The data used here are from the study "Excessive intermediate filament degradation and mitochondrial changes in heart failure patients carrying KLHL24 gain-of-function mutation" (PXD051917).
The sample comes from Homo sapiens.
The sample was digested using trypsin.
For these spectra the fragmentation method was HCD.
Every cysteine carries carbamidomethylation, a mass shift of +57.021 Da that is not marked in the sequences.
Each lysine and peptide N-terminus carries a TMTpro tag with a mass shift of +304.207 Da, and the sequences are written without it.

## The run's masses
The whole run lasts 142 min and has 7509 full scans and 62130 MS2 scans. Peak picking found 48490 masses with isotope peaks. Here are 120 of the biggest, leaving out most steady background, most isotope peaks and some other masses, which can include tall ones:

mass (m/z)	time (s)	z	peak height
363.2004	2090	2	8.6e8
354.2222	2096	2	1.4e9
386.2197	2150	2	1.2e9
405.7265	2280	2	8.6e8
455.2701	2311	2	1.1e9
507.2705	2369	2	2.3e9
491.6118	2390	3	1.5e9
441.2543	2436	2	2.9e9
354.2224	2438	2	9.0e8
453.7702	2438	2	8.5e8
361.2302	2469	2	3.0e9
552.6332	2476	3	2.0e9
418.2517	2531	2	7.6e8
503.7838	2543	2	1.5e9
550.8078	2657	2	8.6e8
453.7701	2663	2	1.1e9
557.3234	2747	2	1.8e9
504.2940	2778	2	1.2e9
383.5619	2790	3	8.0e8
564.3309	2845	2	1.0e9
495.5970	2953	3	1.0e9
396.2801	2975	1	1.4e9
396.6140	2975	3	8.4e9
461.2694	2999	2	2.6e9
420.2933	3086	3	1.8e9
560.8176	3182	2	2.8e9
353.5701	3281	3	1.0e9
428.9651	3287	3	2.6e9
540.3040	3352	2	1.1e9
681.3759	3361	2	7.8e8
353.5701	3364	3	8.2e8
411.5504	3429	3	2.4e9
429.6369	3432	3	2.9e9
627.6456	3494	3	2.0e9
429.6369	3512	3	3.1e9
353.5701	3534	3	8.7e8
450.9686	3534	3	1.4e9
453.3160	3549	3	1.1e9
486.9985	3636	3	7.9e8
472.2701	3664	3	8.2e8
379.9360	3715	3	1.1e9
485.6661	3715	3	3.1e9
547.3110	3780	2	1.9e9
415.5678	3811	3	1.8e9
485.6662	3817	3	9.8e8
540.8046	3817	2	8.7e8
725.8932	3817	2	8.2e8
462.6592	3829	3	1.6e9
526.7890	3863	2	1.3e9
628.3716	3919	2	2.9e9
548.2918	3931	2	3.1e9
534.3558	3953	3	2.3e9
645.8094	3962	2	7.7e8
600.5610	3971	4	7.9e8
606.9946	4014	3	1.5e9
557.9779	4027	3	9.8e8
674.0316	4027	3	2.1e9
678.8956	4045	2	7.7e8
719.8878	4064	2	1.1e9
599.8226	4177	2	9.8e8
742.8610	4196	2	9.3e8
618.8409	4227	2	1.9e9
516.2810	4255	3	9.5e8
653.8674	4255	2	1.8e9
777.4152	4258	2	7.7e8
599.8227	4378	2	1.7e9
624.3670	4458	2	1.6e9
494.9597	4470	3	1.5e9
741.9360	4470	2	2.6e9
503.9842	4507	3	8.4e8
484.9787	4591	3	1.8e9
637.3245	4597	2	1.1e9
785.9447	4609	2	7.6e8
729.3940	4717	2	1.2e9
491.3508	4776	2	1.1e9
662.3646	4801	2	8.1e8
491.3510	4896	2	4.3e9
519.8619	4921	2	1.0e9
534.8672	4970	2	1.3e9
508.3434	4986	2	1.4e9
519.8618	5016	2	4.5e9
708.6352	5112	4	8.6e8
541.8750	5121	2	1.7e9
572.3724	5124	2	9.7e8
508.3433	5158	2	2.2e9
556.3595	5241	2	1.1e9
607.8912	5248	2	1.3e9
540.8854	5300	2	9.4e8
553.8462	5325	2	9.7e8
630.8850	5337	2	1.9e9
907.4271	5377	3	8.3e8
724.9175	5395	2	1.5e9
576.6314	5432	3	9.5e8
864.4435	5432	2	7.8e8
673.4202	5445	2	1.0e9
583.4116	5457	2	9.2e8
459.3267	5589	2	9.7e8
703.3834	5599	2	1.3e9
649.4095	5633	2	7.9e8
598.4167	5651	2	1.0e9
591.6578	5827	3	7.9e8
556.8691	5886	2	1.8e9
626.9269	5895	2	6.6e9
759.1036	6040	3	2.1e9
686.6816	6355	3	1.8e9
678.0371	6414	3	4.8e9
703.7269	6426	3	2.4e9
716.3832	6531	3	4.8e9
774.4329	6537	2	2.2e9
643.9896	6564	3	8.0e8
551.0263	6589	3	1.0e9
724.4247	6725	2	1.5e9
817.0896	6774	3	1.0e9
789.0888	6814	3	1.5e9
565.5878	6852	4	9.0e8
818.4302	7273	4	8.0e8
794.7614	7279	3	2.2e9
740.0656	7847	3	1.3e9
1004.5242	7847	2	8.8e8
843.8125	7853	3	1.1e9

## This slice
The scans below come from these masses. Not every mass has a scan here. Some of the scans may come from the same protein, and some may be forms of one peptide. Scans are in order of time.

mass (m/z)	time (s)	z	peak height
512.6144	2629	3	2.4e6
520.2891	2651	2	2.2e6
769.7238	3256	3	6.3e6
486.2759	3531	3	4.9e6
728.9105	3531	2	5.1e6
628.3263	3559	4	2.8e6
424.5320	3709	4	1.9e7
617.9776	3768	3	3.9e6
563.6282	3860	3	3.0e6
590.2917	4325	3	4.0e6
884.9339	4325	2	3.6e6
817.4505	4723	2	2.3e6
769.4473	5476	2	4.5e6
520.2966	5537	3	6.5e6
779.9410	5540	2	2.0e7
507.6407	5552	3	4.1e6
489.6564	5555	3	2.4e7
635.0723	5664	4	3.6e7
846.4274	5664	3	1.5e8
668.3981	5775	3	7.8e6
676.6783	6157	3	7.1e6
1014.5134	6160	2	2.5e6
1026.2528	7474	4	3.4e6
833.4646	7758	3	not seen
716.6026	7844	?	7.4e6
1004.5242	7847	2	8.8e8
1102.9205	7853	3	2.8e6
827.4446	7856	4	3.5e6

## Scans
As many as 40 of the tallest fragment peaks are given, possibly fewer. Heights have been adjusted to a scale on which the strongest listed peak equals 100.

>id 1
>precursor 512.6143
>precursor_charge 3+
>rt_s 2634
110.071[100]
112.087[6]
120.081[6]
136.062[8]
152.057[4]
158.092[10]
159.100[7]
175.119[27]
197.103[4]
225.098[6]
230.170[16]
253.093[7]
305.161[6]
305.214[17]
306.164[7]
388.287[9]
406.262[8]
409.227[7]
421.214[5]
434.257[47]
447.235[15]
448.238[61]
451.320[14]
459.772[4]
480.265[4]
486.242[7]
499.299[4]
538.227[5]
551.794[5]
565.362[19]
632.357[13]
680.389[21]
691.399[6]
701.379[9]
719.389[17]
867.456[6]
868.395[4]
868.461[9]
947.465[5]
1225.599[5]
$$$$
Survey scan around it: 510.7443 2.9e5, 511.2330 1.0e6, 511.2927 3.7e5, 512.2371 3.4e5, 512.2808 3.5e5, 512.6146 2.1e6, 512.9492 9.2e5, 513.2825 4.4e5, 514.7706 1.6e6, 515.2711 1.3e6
Annotation: 110.071 (Imm-H); 197.103 (internal-SH-CO); 225.098 (internal-SH); 253.093 (internal-HD); 305.214 (cleaved tag); 406.262 (a(1)); 409.227 (y(4)++); 434.257 (b(1)); 451.320 (y(1)); 486.242 (b(6)++); 538.227 (internal-PTSHD); 551.794 (y(7)++); 565.362 (y(2)); 632.357 (b(3)); 680.389 (y(3)); 691.399 (a(4)); 701.379 (b(4)-H2O); 719.389 (b(4))
Match: EPTSHDNK, 0.99
Source protein: E3 SUMO-protein ligase RanBP2 (RANBP2, P49792)

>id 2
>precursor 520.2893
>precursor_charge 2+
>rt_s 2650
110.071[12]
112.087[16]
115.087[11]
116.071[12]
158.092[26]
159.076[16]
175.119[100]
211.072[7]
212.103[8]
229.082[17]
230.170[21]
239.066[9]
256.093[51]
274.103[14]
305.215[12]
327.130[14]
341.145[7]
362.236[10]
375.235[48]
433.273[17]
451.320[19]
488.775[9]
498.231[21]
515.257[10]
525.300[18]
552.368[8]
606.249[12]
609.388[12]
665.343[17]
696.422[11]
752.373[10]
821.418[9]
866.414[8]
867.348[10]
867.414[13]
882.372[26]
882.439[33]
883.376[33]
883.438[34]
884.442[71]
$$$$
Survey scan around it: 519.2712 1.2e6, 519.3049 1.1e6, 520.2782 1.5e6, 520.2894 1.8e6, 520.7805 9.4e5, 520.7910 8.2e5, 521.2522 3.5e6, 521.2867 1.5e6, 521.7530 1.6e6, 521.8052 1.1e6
Annotation: 112.087 (Imm-R-NH3); 158.092 (y(1)-NH3); 175.119 (y(1)); 256.093 (internal-TGD-H2O); 274.103 (internal-TGD); 305.215 (cleaved tag); 375.235 (y(3)); 665.343 (b(4)); 752.373 (b(5))
Match: STGDSLR, 0.85; else GDTSSLR, 0.05
Different peptides fit this precursor.
Source protein: Zinc finger protein 143 (ZNF143, P52747)

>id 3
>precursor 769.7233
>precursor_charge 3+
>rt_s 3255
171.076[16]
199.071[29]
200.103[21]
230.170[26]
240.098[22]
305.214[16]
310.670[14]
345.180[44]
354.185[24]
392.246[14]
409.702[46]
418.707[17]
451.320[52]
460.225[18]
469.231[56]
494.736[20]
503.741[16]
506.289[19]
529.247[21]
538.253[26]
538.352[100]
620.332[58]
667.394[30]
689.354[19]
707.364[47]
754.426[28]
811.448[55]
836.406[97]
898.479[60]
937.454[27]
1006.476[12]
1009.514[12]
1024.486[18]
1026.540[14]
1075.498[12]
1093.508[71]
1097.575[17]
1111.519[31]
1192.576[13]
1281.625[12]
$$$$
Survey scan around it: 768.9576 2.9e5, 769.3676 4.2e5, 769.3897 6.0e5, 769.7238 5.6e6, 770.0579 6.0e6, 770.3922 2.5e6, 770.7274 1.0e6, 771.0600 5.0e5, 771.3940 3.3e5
Annotation: 200.103 (internal-AQ); 305.214 (cleaved tag); 392.246 (b(1)); 451.320 (y(1)); 506.289 (b(2)); 538.352 (y(2)); 620.332 (b(3)); 667.394 (y(3)); 689.354 (b(4)-H2O); 707.364 (b(4)); 754.426 (y(4)); 811.448 (y(5)); 836.406 (b(5)); 898.479 (y(6)); 937.454 (b(6)); 1006.476 (b(7)-H2O); 1009.514 (y(7)-NH3); 1024.486 (b(7)); 1026.540 (y(7)); 1093.508 (b(8)-H2O); 1097.575 (y(8)); 1111.519 (b(8)); 1192.576 (b(9)-H2O); 1281.625 (b(10))
Match: SNNSETSSVAQSGSESK, 0.99
Source protein: E3 SUMO-protein ligase RanBP2 (RANBP2, P49792) (or a close relative)

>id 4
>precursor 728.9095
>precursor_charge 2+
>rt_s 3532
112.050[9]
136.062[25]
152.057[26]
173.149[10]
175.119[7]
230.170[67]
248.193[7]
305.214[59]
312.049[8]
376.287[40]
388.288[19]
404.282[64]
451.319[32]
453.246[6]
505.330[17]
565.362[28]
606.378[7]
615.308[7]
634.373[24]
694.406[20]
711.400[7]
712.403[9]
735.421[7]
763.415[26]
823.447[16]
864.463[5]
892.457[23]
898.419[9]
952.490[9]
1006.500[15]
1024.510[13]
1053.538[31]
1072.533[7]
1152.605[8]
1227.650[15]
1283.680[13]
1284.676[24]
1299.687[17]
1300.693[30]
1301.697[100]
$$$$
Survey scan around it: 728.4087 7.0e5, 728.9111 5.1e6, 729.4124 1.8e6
Annotation: 305.214 (cleaved tag); 376.287 (a(1)); 404.282 (b(1)); 451.319 (y(1)); 505.330 (b(2)); 565.362 (y(2)); 606.378 (a(3)); 634.373 (b(3)); 694.406 (y(3)); 735.421 (a(4)); 763.415 (b(4)); 823.447 (y(4)); 864.463 (a(5)); 892.457 (b(5)); 952.490 (y(5)); 1006.500 (b(6)); 1053.538 (y(6))
Match: VTEEENK, 0.99
Source protein: E3 SUMO-protein ligase RanBP2 (RANBP2, P49792) (or a close relative)

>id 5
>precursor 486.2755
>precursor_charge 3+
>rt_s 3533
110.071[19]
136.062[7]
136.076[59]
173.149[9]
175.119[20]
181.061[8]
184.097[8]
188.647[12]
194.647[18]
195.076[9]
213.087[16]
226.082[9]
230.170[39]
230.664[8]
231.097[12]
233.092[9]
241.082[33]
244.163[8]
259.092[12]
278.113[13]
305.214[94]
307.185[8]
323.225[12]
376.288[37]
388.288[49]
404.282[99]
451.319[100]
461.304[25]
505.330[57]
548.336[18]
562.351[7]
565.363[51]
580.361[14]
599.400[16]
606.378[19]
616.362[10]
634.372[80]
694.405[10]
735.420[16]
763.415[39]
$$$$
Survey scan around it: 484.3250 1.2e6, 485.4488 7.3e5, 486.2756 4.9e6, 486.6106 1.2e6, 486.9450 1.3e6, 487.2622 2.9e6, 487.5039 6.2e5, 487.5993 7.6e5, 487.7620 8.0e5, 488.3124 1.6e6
The same neutral mass as scan 4, in a different charge state and at about the same time. The peaks in common include that scan's b(1), b(2), b(3), b(4), y(1), y(2) and y(3).
Annotation: 213.087 (internal-TE-H2O); 231.097 (internal-TE); 241.082 (internal-EE-H2O); 259.092 (internal-EE); 305.214 (cleaved tag); 376.288 (a(1)); 404.282 (b(1)); 451.319 (y(1)); 505.330 (b(2)); 548.336 (y(2)-NH3); 565.363 (y(2)); 606.378 (a(3)); 616.362 (b(3)-H2O); 634.372 (b(3)); 694.405 (y(3)); 735.420 (a(4)); 763.415 (b(4))
Match: VTEEENK, 0.99
Source protein: E3 SUMO-protein ligase RanBP2 (RANBP2, P49792) (or a close relative)

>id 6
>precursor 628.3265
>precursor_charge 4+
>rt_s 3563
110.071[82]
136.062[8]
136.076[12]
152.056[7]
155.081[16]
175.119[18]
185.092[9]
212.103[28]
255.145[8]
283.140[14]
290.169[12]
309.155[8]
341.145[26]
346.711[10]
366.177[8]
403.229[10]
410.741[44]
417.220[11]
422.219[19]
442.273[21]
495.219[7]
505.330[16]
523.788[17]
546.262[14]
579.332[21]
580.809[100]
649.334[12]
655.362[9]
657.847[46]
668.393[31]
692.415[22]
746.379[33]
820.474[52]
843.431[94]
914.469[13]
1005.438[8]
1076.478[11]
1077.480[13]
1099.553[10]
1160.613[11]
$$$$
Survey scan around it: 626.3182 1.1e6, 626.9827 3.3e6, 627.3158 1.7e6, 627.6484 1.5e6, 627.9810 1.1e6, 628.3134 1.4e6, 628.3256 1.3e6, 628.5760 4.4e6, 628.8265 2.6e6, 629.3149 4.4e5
Annotation: 110.071 (Imm-H); 155.081 (internal-PG); 175.119 (y(1)); 185.092 (internal-PS); 212.103 (internal-NP); 283.140 (internal-PGGA); 290.169 (b(2)++); 309.155 (internal-PGPG); 341.145 (internal-PEN); 346.711 (b(3)++); 366.177 (internal-NPGP); 410.741 (b(4)++); 417.220 (y(3)); 422.219 (y(7)++); 442.273 (b(1)); 495.219 (internal-PENPG); 523.788 (b(6)++); 546.262 (y(4)); 579.332 (b(2)); 580.809 (b(7)++); 649.334 (b(9)-NH3++); 657.847 (b(9)++); 692.415 (b(3)); 746.379 (y(6)); 820.474 (b(4)); 843.431 (y(7)); 914.469 (y(8)); 1099.553 (y(11)); 1160.613 (b(7))
Match: HHLQPENPGPGGAAPSLEQNR, 0.99
Source protein: Ribosomal RNA processing protein 1 homolog B (RRP1B, Q14684)

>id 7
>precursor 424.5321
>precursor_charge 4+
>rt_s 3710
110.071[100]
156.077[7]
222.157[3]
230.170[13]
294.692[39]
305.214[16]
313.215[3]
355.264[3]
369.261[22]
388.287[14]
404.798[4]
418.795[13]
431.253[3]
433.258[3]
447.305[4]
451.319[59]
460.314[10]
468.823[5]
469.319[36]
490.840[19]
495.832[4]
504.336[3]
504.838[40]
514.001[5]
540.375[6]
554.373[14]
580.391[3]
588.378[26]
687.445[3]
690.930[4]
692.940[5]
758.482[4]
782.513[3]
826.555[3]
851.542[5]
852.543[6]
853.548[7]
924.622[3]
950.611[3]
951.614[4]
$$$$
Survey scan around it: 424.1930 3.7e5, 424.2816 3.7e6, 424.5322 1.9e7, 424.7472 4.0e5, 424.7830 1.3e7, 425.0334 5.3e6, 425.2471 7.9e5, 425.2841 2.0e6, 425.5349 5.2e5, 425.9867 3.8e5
Annotation: 110.071 (Imm-H); 294.692 (y(2)++); 305.214 (cleaved tag); 369.261 (b(1)++); 418.795 (b(2)++); 451.319 (y(1)); 460.314 (b(3)-H2O++); 469.319 (b(3)++); 495.832 (b(4)-H2O++); 504.838 (b(4)++); 554.373 (b(5)++); 588.378 (y(2)); 687.445 (y(3)); 758.482 (y(4))
Match: KVTAVHK, 0.99
Source protein: Isocitrate dehydrogenase [NAD] subunit beta, mitochondrial (IDH3B, O43837) (or a close relative)

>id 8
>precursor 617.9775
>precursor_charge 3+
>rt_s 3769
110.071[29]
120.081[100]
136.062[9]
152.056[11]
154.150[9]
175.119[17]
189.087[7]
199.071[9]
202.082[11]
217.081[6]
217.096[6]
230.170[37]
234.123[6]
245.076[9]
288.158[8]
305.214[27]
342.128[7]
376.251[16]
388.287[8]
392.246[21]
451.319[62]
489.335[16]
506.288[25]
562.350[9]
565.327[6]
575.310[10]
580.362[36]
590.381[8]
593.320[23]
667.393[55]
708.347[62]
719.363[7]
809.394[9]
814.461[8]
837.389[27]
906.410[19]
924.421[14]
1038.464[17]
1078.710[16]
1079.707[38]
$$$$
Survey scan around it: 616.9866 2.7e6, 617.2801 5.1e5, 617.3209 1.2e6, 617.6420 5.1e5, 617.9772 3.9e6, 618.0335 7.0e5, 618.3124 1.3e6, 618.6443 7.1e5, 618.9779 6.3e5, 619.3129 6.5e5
Annotation: 120.081 (Imm-F); 189.087 (internal-ES-CO); 199.071 (internal-ES-H2O); 202.082 (internal-NS); 217.081 (internal-ES); 245.076 (internal-DE); 305.214 (cleaved tag); 392.246 (b(1)); 451.319 (y(1)); 506.288 (b(2)); 562.350 (y(2)-H2O); 565.327 (a(3)); 575.310 (b(3)-H2O); 580.362 (y(2)); 593.320 (b(3)); 667.393 (y(3)); 708.347 (b(4)); 809.394 (a(5)); 814.461 (y(4)); 837.389 (b(5)); 906.410 (b(6)-H2O); 924.421 (b(6)); 1038.464 (b(7))
Match: SNSDESNFSEK, 0.99
Source protein: B-cell lymphoma/leukemia 10 (BCL10, O95999)

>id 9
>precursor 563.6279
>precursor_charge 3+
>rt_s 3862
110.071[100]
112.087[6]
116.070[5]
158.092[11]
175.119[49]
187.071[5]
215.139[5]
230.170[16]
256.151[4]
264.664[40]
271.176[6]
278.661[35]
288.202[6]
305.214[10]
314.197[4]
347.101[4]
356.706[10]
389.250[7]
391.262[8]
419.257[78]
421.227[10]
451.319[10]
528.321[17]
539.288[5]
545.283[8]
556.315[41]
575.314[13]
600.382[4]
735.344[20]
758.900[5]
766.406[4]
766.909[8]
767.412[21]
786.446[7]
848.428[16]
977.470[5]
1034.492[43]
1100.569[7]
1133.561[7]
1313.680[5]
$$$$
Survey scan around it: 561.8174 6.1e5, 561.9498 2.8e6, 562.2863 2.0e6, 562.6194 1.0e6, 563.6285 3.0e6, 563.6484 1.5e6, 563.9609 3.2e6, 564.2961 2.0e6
Annotation: 110.071 (Imm-H); 112.087 (Imm-R-NH3); 158.092 (y(1)-NH3); 175.119 (y(1)); 187.071 (internal-GE); 215.139 (internal-TL); 271.176 (y(2)-NH3); 278.661 (b(2)++); 288.202 (y(2)); 305.214 (cleaved tag); 347.101 (internal-CGE); 356.706 (b(4)++); 389.250 (y(3)); 391.262 (a(1)); 419.257 (b(1)); 421.227 (b(5)++); 528.321 (a(2)); 539.288 (b(2)-NH3); 556.315 (b(2)); 575.314 (y(5)); 735.344 (y(6)); 848.428 (y(7)); 977.470 (y(8)); 1034.492 (y(9)); 1133.561 (y(10))
Match: NHVGELCGETLR, 0.99
Source protein: Integrator complex subunit 5 (INTS5, Q6P9B9)

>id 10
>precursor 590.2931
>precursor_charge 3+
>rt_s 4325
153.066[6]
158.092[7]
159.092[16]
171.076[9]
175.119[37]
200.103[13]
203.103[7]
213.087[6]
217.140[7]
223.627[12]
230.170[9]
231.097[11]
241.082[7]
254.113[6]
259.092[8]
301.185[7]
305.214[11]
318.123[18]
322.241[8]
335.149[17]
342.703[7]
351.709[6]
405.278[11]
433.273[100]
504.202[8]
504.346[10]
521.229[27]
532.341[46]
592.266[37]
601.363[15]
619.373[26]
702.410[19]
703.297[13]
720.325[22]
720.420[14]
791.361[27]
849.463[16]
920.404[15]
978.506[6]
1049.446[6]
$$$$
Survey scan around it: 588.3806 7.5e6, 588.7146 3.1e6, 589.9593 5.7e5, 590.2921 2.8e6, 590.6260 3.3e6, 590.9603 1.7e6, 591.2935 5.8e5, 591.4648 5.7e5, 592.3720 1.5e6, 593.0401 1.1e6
Annotation: 158.092 (y(1)-NH3); 159.092 (Imm-W); 175.119 (y(1)); 200.103 (internal-AQ); 203.103 (internal-TE-CO); 213.087 (internal-TE-H2O); 231.097 (internal-TE); 241.082 (internal-EE-H2O); 259.092 (internal-EE); 305.214 (cleaved tag); 318.123 (y(2)-NH3); 335.149 (y(2)); 405.278 (a(1)); 433.273 (b(1)); 504.202 (y(3)-NH3); 504.346 (a(2)); 521.229 (y(3)); 532.341 (b(2)); 592.266 (y(4)); 601.363 (b(3)-H2O); 619.373 (b(3)); 702.410 (b(4)-H2O); 703.297 (y(5)-NH3); 720.325 (y(5)); 720.420 (b(4)); 791.361 (y(6)); 849.463 (b(5)); 920.404 (y(7)); 978.506 (b(6)); 1049.446 (y(8))
Match: QVSTEEAQAWCR, 0.99
Source protein: Ras-related protein Rab-9A (RAB9A, P51151)

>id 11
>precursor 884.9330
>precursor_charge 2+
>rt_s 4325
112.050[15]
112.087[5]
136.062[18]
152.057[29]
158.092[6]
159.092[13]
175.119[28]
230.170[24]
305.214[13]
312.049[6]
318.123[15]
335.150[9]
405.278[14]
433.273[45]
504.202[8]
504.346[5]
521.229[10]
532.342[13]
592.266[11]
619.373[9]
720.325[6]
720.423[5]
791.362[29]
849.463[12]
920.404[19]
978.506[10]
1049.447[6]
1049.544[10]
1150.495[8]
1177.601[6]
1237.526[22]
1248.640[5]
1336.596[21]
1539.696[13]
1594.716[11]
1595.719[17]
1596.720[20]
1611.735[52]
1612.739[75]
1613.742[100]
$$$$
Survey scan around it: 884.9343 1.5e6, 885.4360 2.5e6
The same neutral mass as scan 10, at another charge and at about the same time. Recurring here: that scan's y(1), y(2), y(3), y(4), y(5), y(6), y(7) and y(8).
Annotation: 112.087 (Imm-R-NH3); 158.092 (y(1)-NH3); 159.092 (Imm-W); 175.119 (y(1)); 305.214 (cleaved tag); 318.123 (y(2)-NH3); 335.150 (y(2)); 405.278 (a(1)); 433.273 (b(1)); 504.202 (y(3)-NH3); 504.346 (a(2)); 521.229 (y(3)); 532.342 (b(2)); 592.266 (y(4)); 619.373 (b(3)); 720.325 (y(5)); 720.423 (b(4)); 791.362 (y(6)); 849.463 (b(5)); 920.404 (y(7)); 978.506 (b(6)); 1049.447 (y(8)); 1049.544 (b(7)); 1150.495 (y(9)); 1177.601 (b(8)); 1237.526 (y(10)); 1248.640 (b(9)); 1336.596 (y(11))
Match: QVSTEEAQAWCR, 0.99
Source protein: Ras-related protein Rab-9A (RAB9A, P51151)

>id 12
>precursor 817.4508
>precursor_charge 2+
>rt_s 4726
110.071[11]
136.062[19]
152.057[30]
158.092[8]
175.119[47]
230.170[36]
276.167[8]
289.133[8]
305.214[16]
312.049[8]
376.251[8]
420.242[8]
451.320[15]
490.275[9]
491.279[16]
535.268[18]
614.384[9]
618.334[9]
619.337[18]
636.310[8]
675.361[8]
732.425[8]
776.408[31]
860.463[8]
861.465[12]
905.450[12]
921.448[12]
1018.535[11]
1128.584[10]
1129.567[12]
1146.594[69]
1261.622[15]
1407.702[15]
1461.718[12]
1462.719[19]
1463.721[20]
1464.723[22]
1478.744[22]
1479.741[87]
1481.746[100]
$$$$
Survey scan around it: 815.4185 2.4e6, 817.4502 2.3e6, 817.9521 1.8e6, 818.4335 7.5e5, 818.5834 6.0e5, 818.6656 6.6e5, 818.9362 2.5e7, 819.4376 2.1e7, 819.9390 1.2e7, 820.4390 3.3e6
Annotation: 305.214 (cleaved tag); 420.242 (b(1)); 451.320 (y(1)); 535.268 (b(2)); 614.384 (y(2)); 921.448 (b(6))
Match: DDVASEVYK, 0.90
Source protein: GPI-anchor transamidase component PIGS (PIGS, Q96S52)

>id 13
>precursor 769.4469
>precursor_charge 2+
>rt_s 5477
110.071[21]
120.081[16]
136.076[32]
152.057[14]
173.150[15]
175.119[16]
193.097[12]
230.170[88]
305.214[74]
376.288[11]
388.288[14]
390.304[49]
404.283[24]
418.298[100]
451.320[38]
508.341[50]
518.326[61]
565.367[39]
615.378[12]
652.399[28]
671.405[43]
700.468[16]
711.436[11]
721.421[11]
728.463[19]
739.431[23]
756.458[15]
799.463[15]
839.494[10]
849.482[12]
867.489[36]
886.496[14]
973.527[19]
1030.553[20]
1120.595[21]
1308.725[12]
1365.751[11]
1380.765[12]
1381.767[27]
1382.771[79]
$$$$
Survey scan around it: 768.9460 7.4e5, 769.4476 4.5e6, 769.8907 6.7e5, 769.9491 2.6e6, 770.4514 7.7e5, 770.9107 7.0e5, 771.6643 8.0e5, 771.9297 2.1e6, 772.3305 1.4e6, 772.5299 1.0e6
Annotation: 120.081 (Imm-F); 136.076 (Imm-Y); 305.214 (cleaved tag); 390.304 (a(1)); 418.298 (b(1)); 451.320 (y(1)); 508.341 (y(2)); 565.367 (b(2)); 652.399 (b(3)); 671.405 (y(3)); 711.436 (a(4)); 721.421 (b(4)-H2O); 739.431 (b(4)); 799.463 (y(4)); 839.494 (a(5)); 849.482 (b(5)-H2O); 867.489 (b(5)); 886.496 (y(5)); 973.527 (y(6)); 1030.553 (b(6)); 1120.595 (y(7))
Match: LFSSQYGK, 0.99
Source protein: E3 SUMO-protein ligase RanBP2 (RANBP2, P49792) (or a close relative)

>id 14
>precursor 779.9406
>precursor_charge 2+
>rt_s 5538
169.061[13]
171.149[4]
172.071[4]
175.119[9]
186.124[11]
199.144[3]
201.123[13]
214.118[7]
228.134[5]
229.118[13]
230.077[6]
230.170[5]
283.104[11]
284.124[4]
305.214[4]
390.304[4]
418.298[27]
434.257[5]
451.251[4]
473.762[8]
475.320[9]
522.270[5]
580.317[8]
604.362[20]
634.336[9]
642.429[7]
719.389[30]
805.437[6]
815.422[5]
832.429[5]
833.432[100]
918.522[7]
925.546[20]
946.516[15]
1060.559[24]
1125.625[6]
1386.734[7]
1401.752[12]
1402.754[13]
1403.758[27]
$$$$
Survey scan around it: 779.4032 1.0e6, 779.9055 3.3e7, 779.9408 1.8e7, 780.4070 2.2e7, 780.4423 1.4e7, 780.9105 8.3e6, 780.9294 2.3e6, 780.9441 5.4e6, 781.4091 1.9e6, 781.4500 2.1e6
Annotation: 175.119 (y(1)); 305.214 (cleaved tag); 434.257 (b(1)); 634.336 (b(3)); 642.429 (y(6)); 925.546 (y(9)); 1125.625 (y(11))
Match: EAEPGELGIALR, 0.90
Source protein: Ephrin-B3 (EFNB3, Q15768)

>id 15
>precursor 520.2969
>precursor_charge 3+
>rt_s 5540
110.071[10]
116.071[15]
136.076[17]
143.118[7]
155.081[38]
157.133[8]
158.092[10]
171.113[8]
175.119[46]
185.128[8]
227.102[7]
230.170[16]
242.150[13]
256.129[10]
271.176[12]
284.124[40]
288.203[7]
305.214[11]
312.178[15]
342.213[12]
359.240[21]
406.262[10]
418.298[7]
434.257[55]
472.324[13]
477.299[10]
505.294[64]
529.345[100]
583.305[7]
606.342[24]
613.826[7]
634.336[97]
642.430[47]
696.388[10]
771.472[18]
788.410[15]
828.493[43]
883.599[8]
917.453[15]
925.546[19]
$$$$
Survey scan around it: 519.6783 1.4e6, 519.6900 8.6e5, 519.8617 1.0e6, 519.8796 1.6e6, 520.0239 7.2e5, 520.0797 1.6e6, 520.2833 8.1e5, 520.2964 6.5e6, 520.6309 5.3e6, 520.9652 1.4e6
The same neutral mass as scan 14, in a different charge state and at about the same time. Shared peaks include scan 14's b(1), b(3), y(1), y(6) and y(9).
Annotation: 143.118 (internal-LG-CO); 155.081 (internal-PG); 157.133 (internal-IA-CO); 158.092 (y(1)-NH3); 171.113 (internal-LG); 175.119 (y(1)); 185.128 (internal-IA); 227.102 (internal-EP); 242.150 (internal-GIA); 271.176 (y(2)-NH3); 284.124 (internal-EPG); 288.203 (y(2)); 305.214 (cleaved tag); 342.213 (y(3)-NH3); 359.240 (y(3)); 406.262 (a(1)); 434.257 (b(1)); 472.324 (y(4)); 477.299 (a(2)); 505.294 (b(2)); 529.345 (y(5)); 606.342 (a(3)); 634.336 (b(3)); 642.430 (y(6)); 771.472 (y(7)); 788.410 (b(5)); 828.493 (y(8)); 917.453 (b(6)); 925.546 (y(9))
Match: EAEPGELGIALR, 0.99
Source protein: Ephrin-B3 (EFNB3, Q15768)

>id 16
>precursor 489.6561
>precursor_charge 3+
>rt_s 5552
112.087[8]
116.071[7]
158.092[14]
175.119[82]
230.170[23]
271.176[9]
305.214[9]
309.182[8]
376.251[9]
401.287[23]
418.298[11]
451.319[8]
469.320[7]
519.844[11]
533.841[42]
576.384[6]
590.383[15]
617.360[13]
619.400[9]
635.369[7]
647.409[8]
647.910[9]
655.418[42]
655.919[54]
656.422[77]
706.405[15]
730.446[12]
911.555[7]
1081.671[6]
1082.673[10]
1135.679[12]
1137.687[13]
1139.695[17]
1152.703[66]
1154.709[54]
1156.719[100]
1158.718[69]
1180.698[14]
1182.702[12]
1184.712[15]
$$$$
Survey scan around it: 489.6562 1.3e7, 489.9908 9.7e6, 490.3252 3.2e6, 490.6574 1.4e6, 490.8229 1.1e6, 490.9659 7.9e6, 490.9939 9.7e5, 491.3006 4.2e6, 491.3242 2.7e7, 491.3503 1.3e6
Annotation: 112.087 (Imm-R-NH3); 158.092 (y(1)-NH3); 175.119 (y(1)); 271.176 (y(2)-NH3); 305.214 (cleaved tag); 309.182 (y(5)++); 401.287 (y(3)); 469.320 (b(3)++); 533.841 (b(4)++); 590.383 (b(5)++); 617.360 (y(5)); 730.446 (y(6))
Match: KLSELLR, 0.98
Source protein: Heat shock protein HSP 90-alpha (HSP90AA1, P07900)

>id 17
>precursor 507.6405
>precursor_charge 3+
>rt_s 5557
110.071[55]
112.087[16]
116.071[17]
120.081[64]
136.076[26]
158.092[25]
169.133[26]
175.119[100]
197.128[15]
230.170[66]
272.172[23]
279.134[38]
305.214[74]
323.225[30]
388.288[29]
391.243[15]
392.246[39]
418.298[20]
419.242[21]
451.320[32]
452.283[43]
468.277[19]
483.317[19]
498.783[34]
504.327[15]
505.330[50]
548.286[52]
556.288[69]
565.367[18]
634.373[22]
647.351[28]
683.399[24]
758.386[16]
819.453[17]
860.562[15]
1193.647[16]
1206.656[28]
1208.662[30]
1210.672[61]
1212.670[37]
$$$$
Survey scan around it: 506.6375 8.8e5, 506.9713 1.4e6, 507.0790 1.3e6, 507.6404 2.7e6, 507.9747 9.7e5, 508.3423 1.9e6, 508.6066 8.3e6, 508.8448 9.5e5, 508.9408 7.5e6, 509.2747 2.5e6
Annotation: 112.087 (Imm-R-NH3); 120.081 (Imm-F); 158.092 (y(1)-NH3); 175.119 (y(1)); 305.214 (cleaved tag); 418.298 (b(1)); 483.317 (b(3)++); 556.288 (y(4))
Match: LKDFSFR, 0.90
Source protein: Lysosomal acid phosphatase (ACP2, P11117)
Likely co-fragmented peptide: SLEDQVEMLR (3+, m/z 508.61): 419.242 (y(3)); 505.330 (b(2)); 548.286 (y(4)); 634.373 (b(3)); 647.351 (y(5))

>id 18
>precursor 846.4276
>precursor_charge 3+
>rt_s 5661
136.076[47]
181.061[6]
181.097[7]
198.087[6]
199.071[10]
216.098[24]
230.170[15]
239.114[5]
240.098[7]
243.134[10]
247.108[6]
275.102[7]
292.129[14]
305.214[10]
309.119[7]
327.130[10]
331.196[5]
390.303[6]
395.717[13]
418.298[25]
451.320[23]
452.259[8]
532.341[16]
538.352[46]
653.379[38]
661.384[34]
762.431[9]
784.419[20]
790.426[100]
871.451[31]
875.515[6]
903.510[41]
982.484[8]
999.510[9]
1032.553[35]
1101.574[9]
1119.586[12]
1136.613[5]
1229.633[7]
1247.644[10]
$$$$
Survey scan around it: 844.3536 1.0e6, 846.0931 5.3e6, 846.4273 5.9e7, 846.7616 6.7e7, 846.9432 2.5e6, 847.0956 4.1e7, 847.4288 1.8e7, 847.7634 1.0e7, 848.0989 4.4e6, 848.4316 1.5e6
Annotation: 136.076 (Imm-Y); 198.087 (internal-SQ-H2O); 216.098 (internal-SQ); 243.134 (internal-EL); 292.129 (internal-QY); 305.214 (cleaved tag); 390.303 (a(1)); 418.298 (b(1)); 451.320 (y(1)); 532.341 (b(2)); 538.352 (y(2)); 653.379 (y(3)); 661.384 (b(3)); 762.431 (a(4)); 784.419 (y(4)); 790.426 (b(4)); 871.451 (y(5)); 875.515 (a(5)); 903.510 (b(5)); 982.484 (y(6)-NH3); 999.510 (y(6)); 1032.553 (b(6)); 1101.574 (b(7)-H2O); 1119.586 (b(7)); 1229.633 (b(8)-H2O); 1247.644 (b(8))
Match: INEELESQYQQSMDSK, 0.99
Source protein: Small acidic protein (SMAP, O00193)

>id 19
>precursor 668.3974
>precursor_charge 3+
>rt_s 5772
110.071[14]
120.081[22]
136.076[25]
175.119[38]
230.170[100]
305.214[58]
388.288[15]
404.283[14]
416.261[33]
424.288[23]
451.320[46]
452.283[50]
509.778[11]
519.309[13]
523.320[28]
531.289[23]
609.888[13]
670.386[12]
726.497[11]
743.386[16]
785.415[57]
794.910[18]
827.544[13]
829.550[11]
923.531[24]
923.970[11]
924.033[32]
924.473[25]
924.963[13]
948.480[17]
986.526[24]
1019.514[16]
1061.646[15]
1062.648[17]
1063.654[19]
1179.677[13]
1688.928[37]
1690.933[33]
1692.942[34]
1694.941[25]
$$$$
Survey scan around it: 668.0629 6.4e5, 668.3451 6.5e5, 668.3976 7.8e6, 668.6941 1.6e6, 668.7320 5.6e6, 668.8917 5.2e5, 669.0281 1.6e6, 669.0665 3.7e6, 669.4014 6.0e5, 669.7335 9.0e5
Annotation: 120.081 (Imm-F); 136.076 (Imm-Y); 305.214 (cleaved tag); 424.288 (a(1)); 451.320 (y(1)); 452.283 (b(1)); 523.320 (b(2)); 609.888 (y(5)++); 670.386 (b(3)); 785.415 (b(4)); 948.480 (b(5)); 1019.514 (b(6))
Match: FAFDYATKK, 0.99
Source protein: Isocitrate dehydrogenase [NAD] subunit beta, mitochondrial (IDH3B, O43837)

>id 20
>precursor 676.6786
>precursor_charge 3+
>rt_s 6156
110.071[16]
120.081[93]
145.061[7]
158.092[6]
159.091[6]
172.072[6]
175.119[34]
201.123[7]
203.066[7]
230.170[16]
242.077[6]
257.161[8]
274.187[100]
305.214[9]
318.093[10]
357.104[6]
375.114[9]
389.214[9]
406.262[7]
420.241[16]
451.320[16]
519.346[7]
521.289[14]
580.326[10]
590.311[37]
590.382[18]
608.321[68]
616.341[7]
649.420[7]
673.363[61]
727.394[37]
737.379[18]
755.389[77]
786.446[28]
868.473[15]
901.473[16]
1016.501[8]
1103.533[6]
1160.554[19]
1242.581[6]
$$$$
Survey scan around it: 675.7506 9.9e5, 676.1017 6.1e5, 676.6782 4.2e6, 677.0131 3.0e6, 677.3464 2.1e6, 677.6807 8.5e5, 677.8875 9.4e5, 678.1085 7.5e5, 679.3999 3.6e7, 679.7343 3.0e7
Annotation: 120.081 (Imm-F); 145.061 (internal-GS); 158.092 (y(1)-NH3); 172.072 (internal-GN); 175.119 (y(1)); 203.066 (internal-SD); 257.161 (y(2)-NH3); 274.187 (y(2)); 305.214 (cleaved tag); 318.093 (internal-SDD); 375.114 (internal-GSDD); 389.214 (y(3)); 420.241 (b(1)); 521.289 (b(2)); 580.326 (a(3)); 590.311 (b(3)-H2O); 608.321 (b(3)); 616.341 (y(5)); 673.363 (y(6)); 727.394 (a(4)); 737.379 (b(4)-H2O); 755.389 (b(4)); 786.446 (y(7)); 868.473 (b(5)); 901.473 (y(8)); 1016.501 (y(9)); 1103.533 (y(10)); 1160.554 (y(11)); 1242.581 (b(9))
Match: DTSFLGSDDIGNIDVR, 0.99
Source protein: E3 SUMO-protein ligase RanBP2 (RANBP2, P49792)

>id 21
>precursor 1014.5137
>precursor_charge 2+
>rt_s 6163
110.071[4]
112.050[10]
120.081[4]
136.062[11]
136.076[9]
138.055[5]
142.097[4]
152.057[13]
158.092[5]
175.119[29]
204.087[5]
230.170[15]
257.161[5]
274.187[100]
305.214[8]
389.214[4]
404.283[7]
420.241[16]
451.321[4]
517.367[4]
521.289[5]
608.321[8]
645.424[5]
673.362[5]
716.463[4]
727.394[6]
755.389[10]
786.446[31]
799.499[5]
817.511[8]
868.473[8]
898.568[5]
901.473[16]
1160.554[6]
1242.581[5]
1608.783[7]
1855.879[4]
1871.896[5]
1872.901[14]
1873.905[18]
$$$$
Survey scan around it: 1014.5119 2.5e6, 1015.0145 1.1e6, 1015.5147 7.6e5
Same neutral mass as scan 20, in a different charge state and at about the same time. The peaks in common include scan 20's b(9), y(1), y(2), y(3), y(6), y(7), y(8) and y(11).
Annotation: 120.081 (Imm-F); 158.092 (y(1)-NH3); 175.119 (y(1)); 257.161 (y(2)-NH3); 274.187 (y(2)); 305.214 (cleaved tag); 389.214 (y(3)); 420.241 (b(1)); 521.289 (b(2)); 608.321 (b(3)); 673.362 (y(6)); 727.394 (a(4)); 755.389 (b(4)); 786.446 (y(7)); 868.473 (b(5)); 901.473 (y(8)); 1160.554 (y(11)); 1242.581 (b(9)); 1608.783 (y(15))
Match: DTSFLGSDDIGNIDVR, 0.99
Source protein: E3 SUMO-protein ligase RanBP2 (RANBP2, P49792)

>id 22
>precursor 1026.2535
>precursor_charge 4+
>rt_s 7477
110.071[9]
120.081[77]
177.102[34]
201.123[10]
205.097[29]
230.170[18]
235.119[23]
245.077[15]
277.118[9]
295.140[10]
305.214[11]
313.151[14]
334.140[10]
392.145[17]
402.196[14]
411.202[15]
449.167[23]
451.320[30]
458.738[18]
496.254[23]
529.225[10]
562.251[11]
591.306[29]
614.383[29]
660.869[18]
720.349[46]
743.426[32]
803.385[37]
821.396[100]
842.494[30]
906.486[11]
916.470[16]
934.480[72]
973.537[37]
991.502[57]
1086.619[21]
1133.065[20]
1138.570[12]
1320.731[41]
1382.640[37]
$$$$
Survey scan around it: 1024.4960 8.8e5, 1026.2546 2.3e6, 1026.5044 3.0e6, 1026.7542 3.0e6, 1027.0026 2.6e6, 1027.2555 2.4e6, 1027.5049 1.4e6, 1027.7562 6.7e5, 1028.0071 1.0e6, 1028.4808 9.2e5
Annotation: 110.071 (Imm-H); 120.081 (Imm-F); 177.102 (internal-GF-CO); 205.097 (internal-GF); 235.119 (internal-PH); 245.077 (internal-DE); 277.118 (internal-FE); 295.140 (internal-PSQ-H2O); 305.214 (cleaved tag); 313.151 (internal-PSQ); 334.140 (internal-GFE); 392.145 (internal-FED); 449.167 (internal-GFED); 451.320 (y(1)); 529.225 (internal-PSQSE); 591.306 (b(3)); 614.383 (y(2)); 660.869 (y(8)++); 720.349 (b(4)); 743.426 (y(3)); 803.385 (b(5)-H2O); 821.396 (b(5)); 842.494 (y(4)); 906.486 (a(6)); 916.470 (b(6)-H2O); 934.480 (b(6)); 973.537 (y(5)); 991.502 (b(7)); 1086.619 (y(6)); 1133.065 (y(17)++); 1138.570 (b(8)); 1320.731 (y(8)); 1382.640 (b(10))
Match: GNDETIGFEDILNDPSQSEVMGEPHLMVEYK, 0.99
Source protein: Proteasome maturation protein (POMP, Q9Y244)

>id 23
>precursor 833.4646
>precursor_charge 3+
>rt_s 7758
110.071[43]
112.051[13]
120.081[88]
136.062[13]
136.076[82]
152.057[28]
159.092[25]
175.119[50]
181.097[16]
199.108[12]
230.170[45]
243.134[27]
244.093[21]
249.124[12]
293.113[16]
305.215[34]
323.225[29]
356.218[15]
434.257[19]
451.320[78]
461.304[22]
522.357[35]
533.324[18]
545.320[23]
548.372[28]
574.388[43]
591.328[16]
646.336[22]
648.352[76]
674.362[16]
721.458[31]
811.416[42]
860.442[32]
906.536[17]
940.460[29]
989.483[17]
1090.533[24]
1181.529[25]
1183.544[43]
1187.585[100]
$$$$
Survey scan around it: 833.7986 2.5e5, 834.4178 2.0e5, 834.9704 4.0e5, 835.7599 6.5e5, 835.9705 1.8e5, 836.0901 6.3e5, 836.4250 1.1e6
Annotation: 120.081 (Imm-F); 305.215 (cleaved tag); 451.320 (y(1)); 461.304 (b(2)); 522.357 (y(2)); 574.388 (b(3)); 721.458 (b(4)); 906.536 (b(6))
Match: GVIFGQTSSTFTFADLAK, 0.90
Source protein: E3 SUMO-protein ligase RanBP2 (RANBP2, P49792)

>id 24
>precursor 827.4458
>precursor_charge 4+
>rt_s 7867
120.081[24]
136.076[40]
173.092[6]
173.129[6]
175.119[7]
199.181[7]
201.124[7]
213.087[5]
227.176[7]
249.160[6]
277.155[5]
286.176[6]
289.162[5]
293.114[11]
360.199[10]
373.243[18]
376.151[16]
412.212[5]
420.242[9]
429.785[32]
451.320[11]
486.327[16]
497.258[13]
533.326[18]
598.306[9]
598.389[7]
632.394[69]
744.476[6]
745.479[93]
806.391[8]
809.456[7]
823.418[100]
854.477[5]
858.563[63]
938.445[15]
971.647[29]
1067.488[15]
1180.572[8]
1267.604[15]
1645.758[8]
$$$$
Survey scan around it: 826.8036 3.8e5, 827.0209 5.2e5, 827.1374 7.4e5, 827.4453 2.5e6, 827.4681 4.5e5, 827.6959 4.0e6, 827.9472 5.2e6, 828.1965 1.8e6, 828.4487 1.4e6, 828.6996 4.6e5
Annotation: 120.081 (Imm-F); 136.076 (Imm-Y); 173.092 (internal-TA); 173.129 (internal-LS-CO); 175.119 (y(1)); 199.181 (internal-IL-CO); 201.124 (internal-LS); 213.087 (internal-DP); 227.176 (internal-IL); 249.160 (internal-LY-CO); 277.155 (internal-LY); 286.176 (internal-TAL); 289.162 (y(2)); 293.114 (internal-YE); 360.199 (y(3)); 412.212 (y(7)++); 420.242 (b(1)); 497.258 (y(4)); 533.326 (b(2)); 598.306 (y(5)); 632.394 (b(3)); 745.479 (b(4)); 806.391 (y(7)-NH3); 823.418 (y(7)); 858.563 (b(5)); 938.445 (y(8)); 971.647 (b(6)); 1067.488 (y(9)); 1180.572 (y(10)); 1267.604 (y(11)); 1645.758 (y(15))
Match: DLVILLYETALLSSGFSLEDPQTHANR, 0.99
Source protein: Heat shock protein HSP 90-alpha (HSP90AA1, P07900)

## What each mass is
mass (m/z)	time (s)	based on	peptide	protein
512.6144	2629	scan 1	EPTSHDNK	RANBP2
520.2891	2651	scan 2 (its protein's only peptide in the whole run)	STGDSLR	ZNF143 (rests on one peptide)
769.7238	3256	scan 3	SNNSETSSVAQSGSESK	RANBP2 (or a close relative)
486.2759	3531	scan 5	VTEEENK	RANBP2 (or a close relative)
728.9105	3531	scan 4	VTEEENK	RANBP2 (or a close relative)
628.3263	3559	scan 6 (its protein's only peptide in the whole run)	HHLQPENPGPGGAAPSLEQNR	RRP1B (rests on one peptide)
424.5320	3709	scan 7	KVTAVHK	IDH3B (or a close relative)
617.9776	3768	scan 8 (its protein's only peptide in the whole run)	SNSDESNFSEK	BCL10 (rests on one peptide)
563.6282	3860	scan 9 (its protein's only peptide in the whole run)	NHVGELCGETLR	INTS5 (rests on one peptide)
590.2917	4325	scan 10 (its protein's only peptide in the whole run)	QVSTEEAQAWCR	RAB9A (rests on one peptide)
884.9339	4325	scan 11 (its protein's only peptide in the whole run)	QVSTEEAQAWCR	RAB9A (rests on one peptide)
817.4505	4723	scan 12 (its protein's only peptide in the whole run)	DDVASEVYK	PIGS (rests on one peptide)
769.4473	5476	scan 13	LFSSQYGK	RANBP2 (or a close relative)
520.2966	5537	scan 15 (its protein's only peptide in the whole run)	EAEPGELGIALR	EFNB3 (rests on one peptide)
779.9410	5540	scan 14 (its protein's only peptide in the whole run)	EAEPGELGIALR	EFNB3 (rests on one peptide)
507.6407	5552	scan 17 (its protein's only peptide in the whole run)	LKDFSFR	ACP2 (rests on one peptide)
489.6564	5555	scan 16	KLSELLR	HSP90AA1
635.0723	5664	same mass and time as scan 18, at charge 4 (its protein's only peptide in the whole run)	INEELESQYQQSMDSK	SMAP (rests on one peptide)
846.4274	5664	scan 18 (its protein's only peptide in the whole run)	INEELESQYQQSMDSK	SMAP (rests on one peptide)
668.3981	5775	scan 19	FAFDYATKK	IDH3B
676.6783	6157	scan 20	DTSFLGSDDIGNIDVR	RANBP2
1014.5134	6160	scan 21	DTSFLGSDDIGNIDVR	RANBP2
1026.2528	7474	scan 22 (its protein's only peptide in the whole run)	GNDETIGFEDILNDPSQSEVMGEPHLMVEYK	POMP (rests on one peptide)
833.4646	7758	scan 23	GVIFGQTSSTFTFADLAK	RANBP2
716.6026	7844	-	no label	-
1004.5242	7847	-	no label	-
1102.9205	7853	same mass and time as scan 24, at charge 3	DLVILLYETALLSSGFSLEDPQTHANR	HSP90AA1
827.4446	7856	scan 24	DLVILLYETALLSSGFSLEDPQTHANR	HSP90AA1

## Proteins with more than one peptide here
- Scans 1, 3, 4, 5, 13, 20, 21 and 23: 6 peptides of E3 SUMO-protein ligase RanBP2 (RANBP2, P49792). These scans cover residues 397-412, 1325-1332, 1935-1952, 1978-1985, 2191-2197 and 2555-2571 of its 3224 residues. 3 of the peptides could also come from a close relative.
- Scans 7 and 19: 2 peptides of Isocitrate dehydrogenase [NAD] subunit beta, mitochondrial (IDH3B, O43837). These scans cover residues 200-208 and 212-218 of its 385 residues. 1 of the peptides could also come from a close relative.
- Scans 16 and 24: 2 peptides of Heat shock protein HSP 90-alpha (HSP90AA1, P07900). These scans cover residues 458-464 and 661-687 of its 732 residues.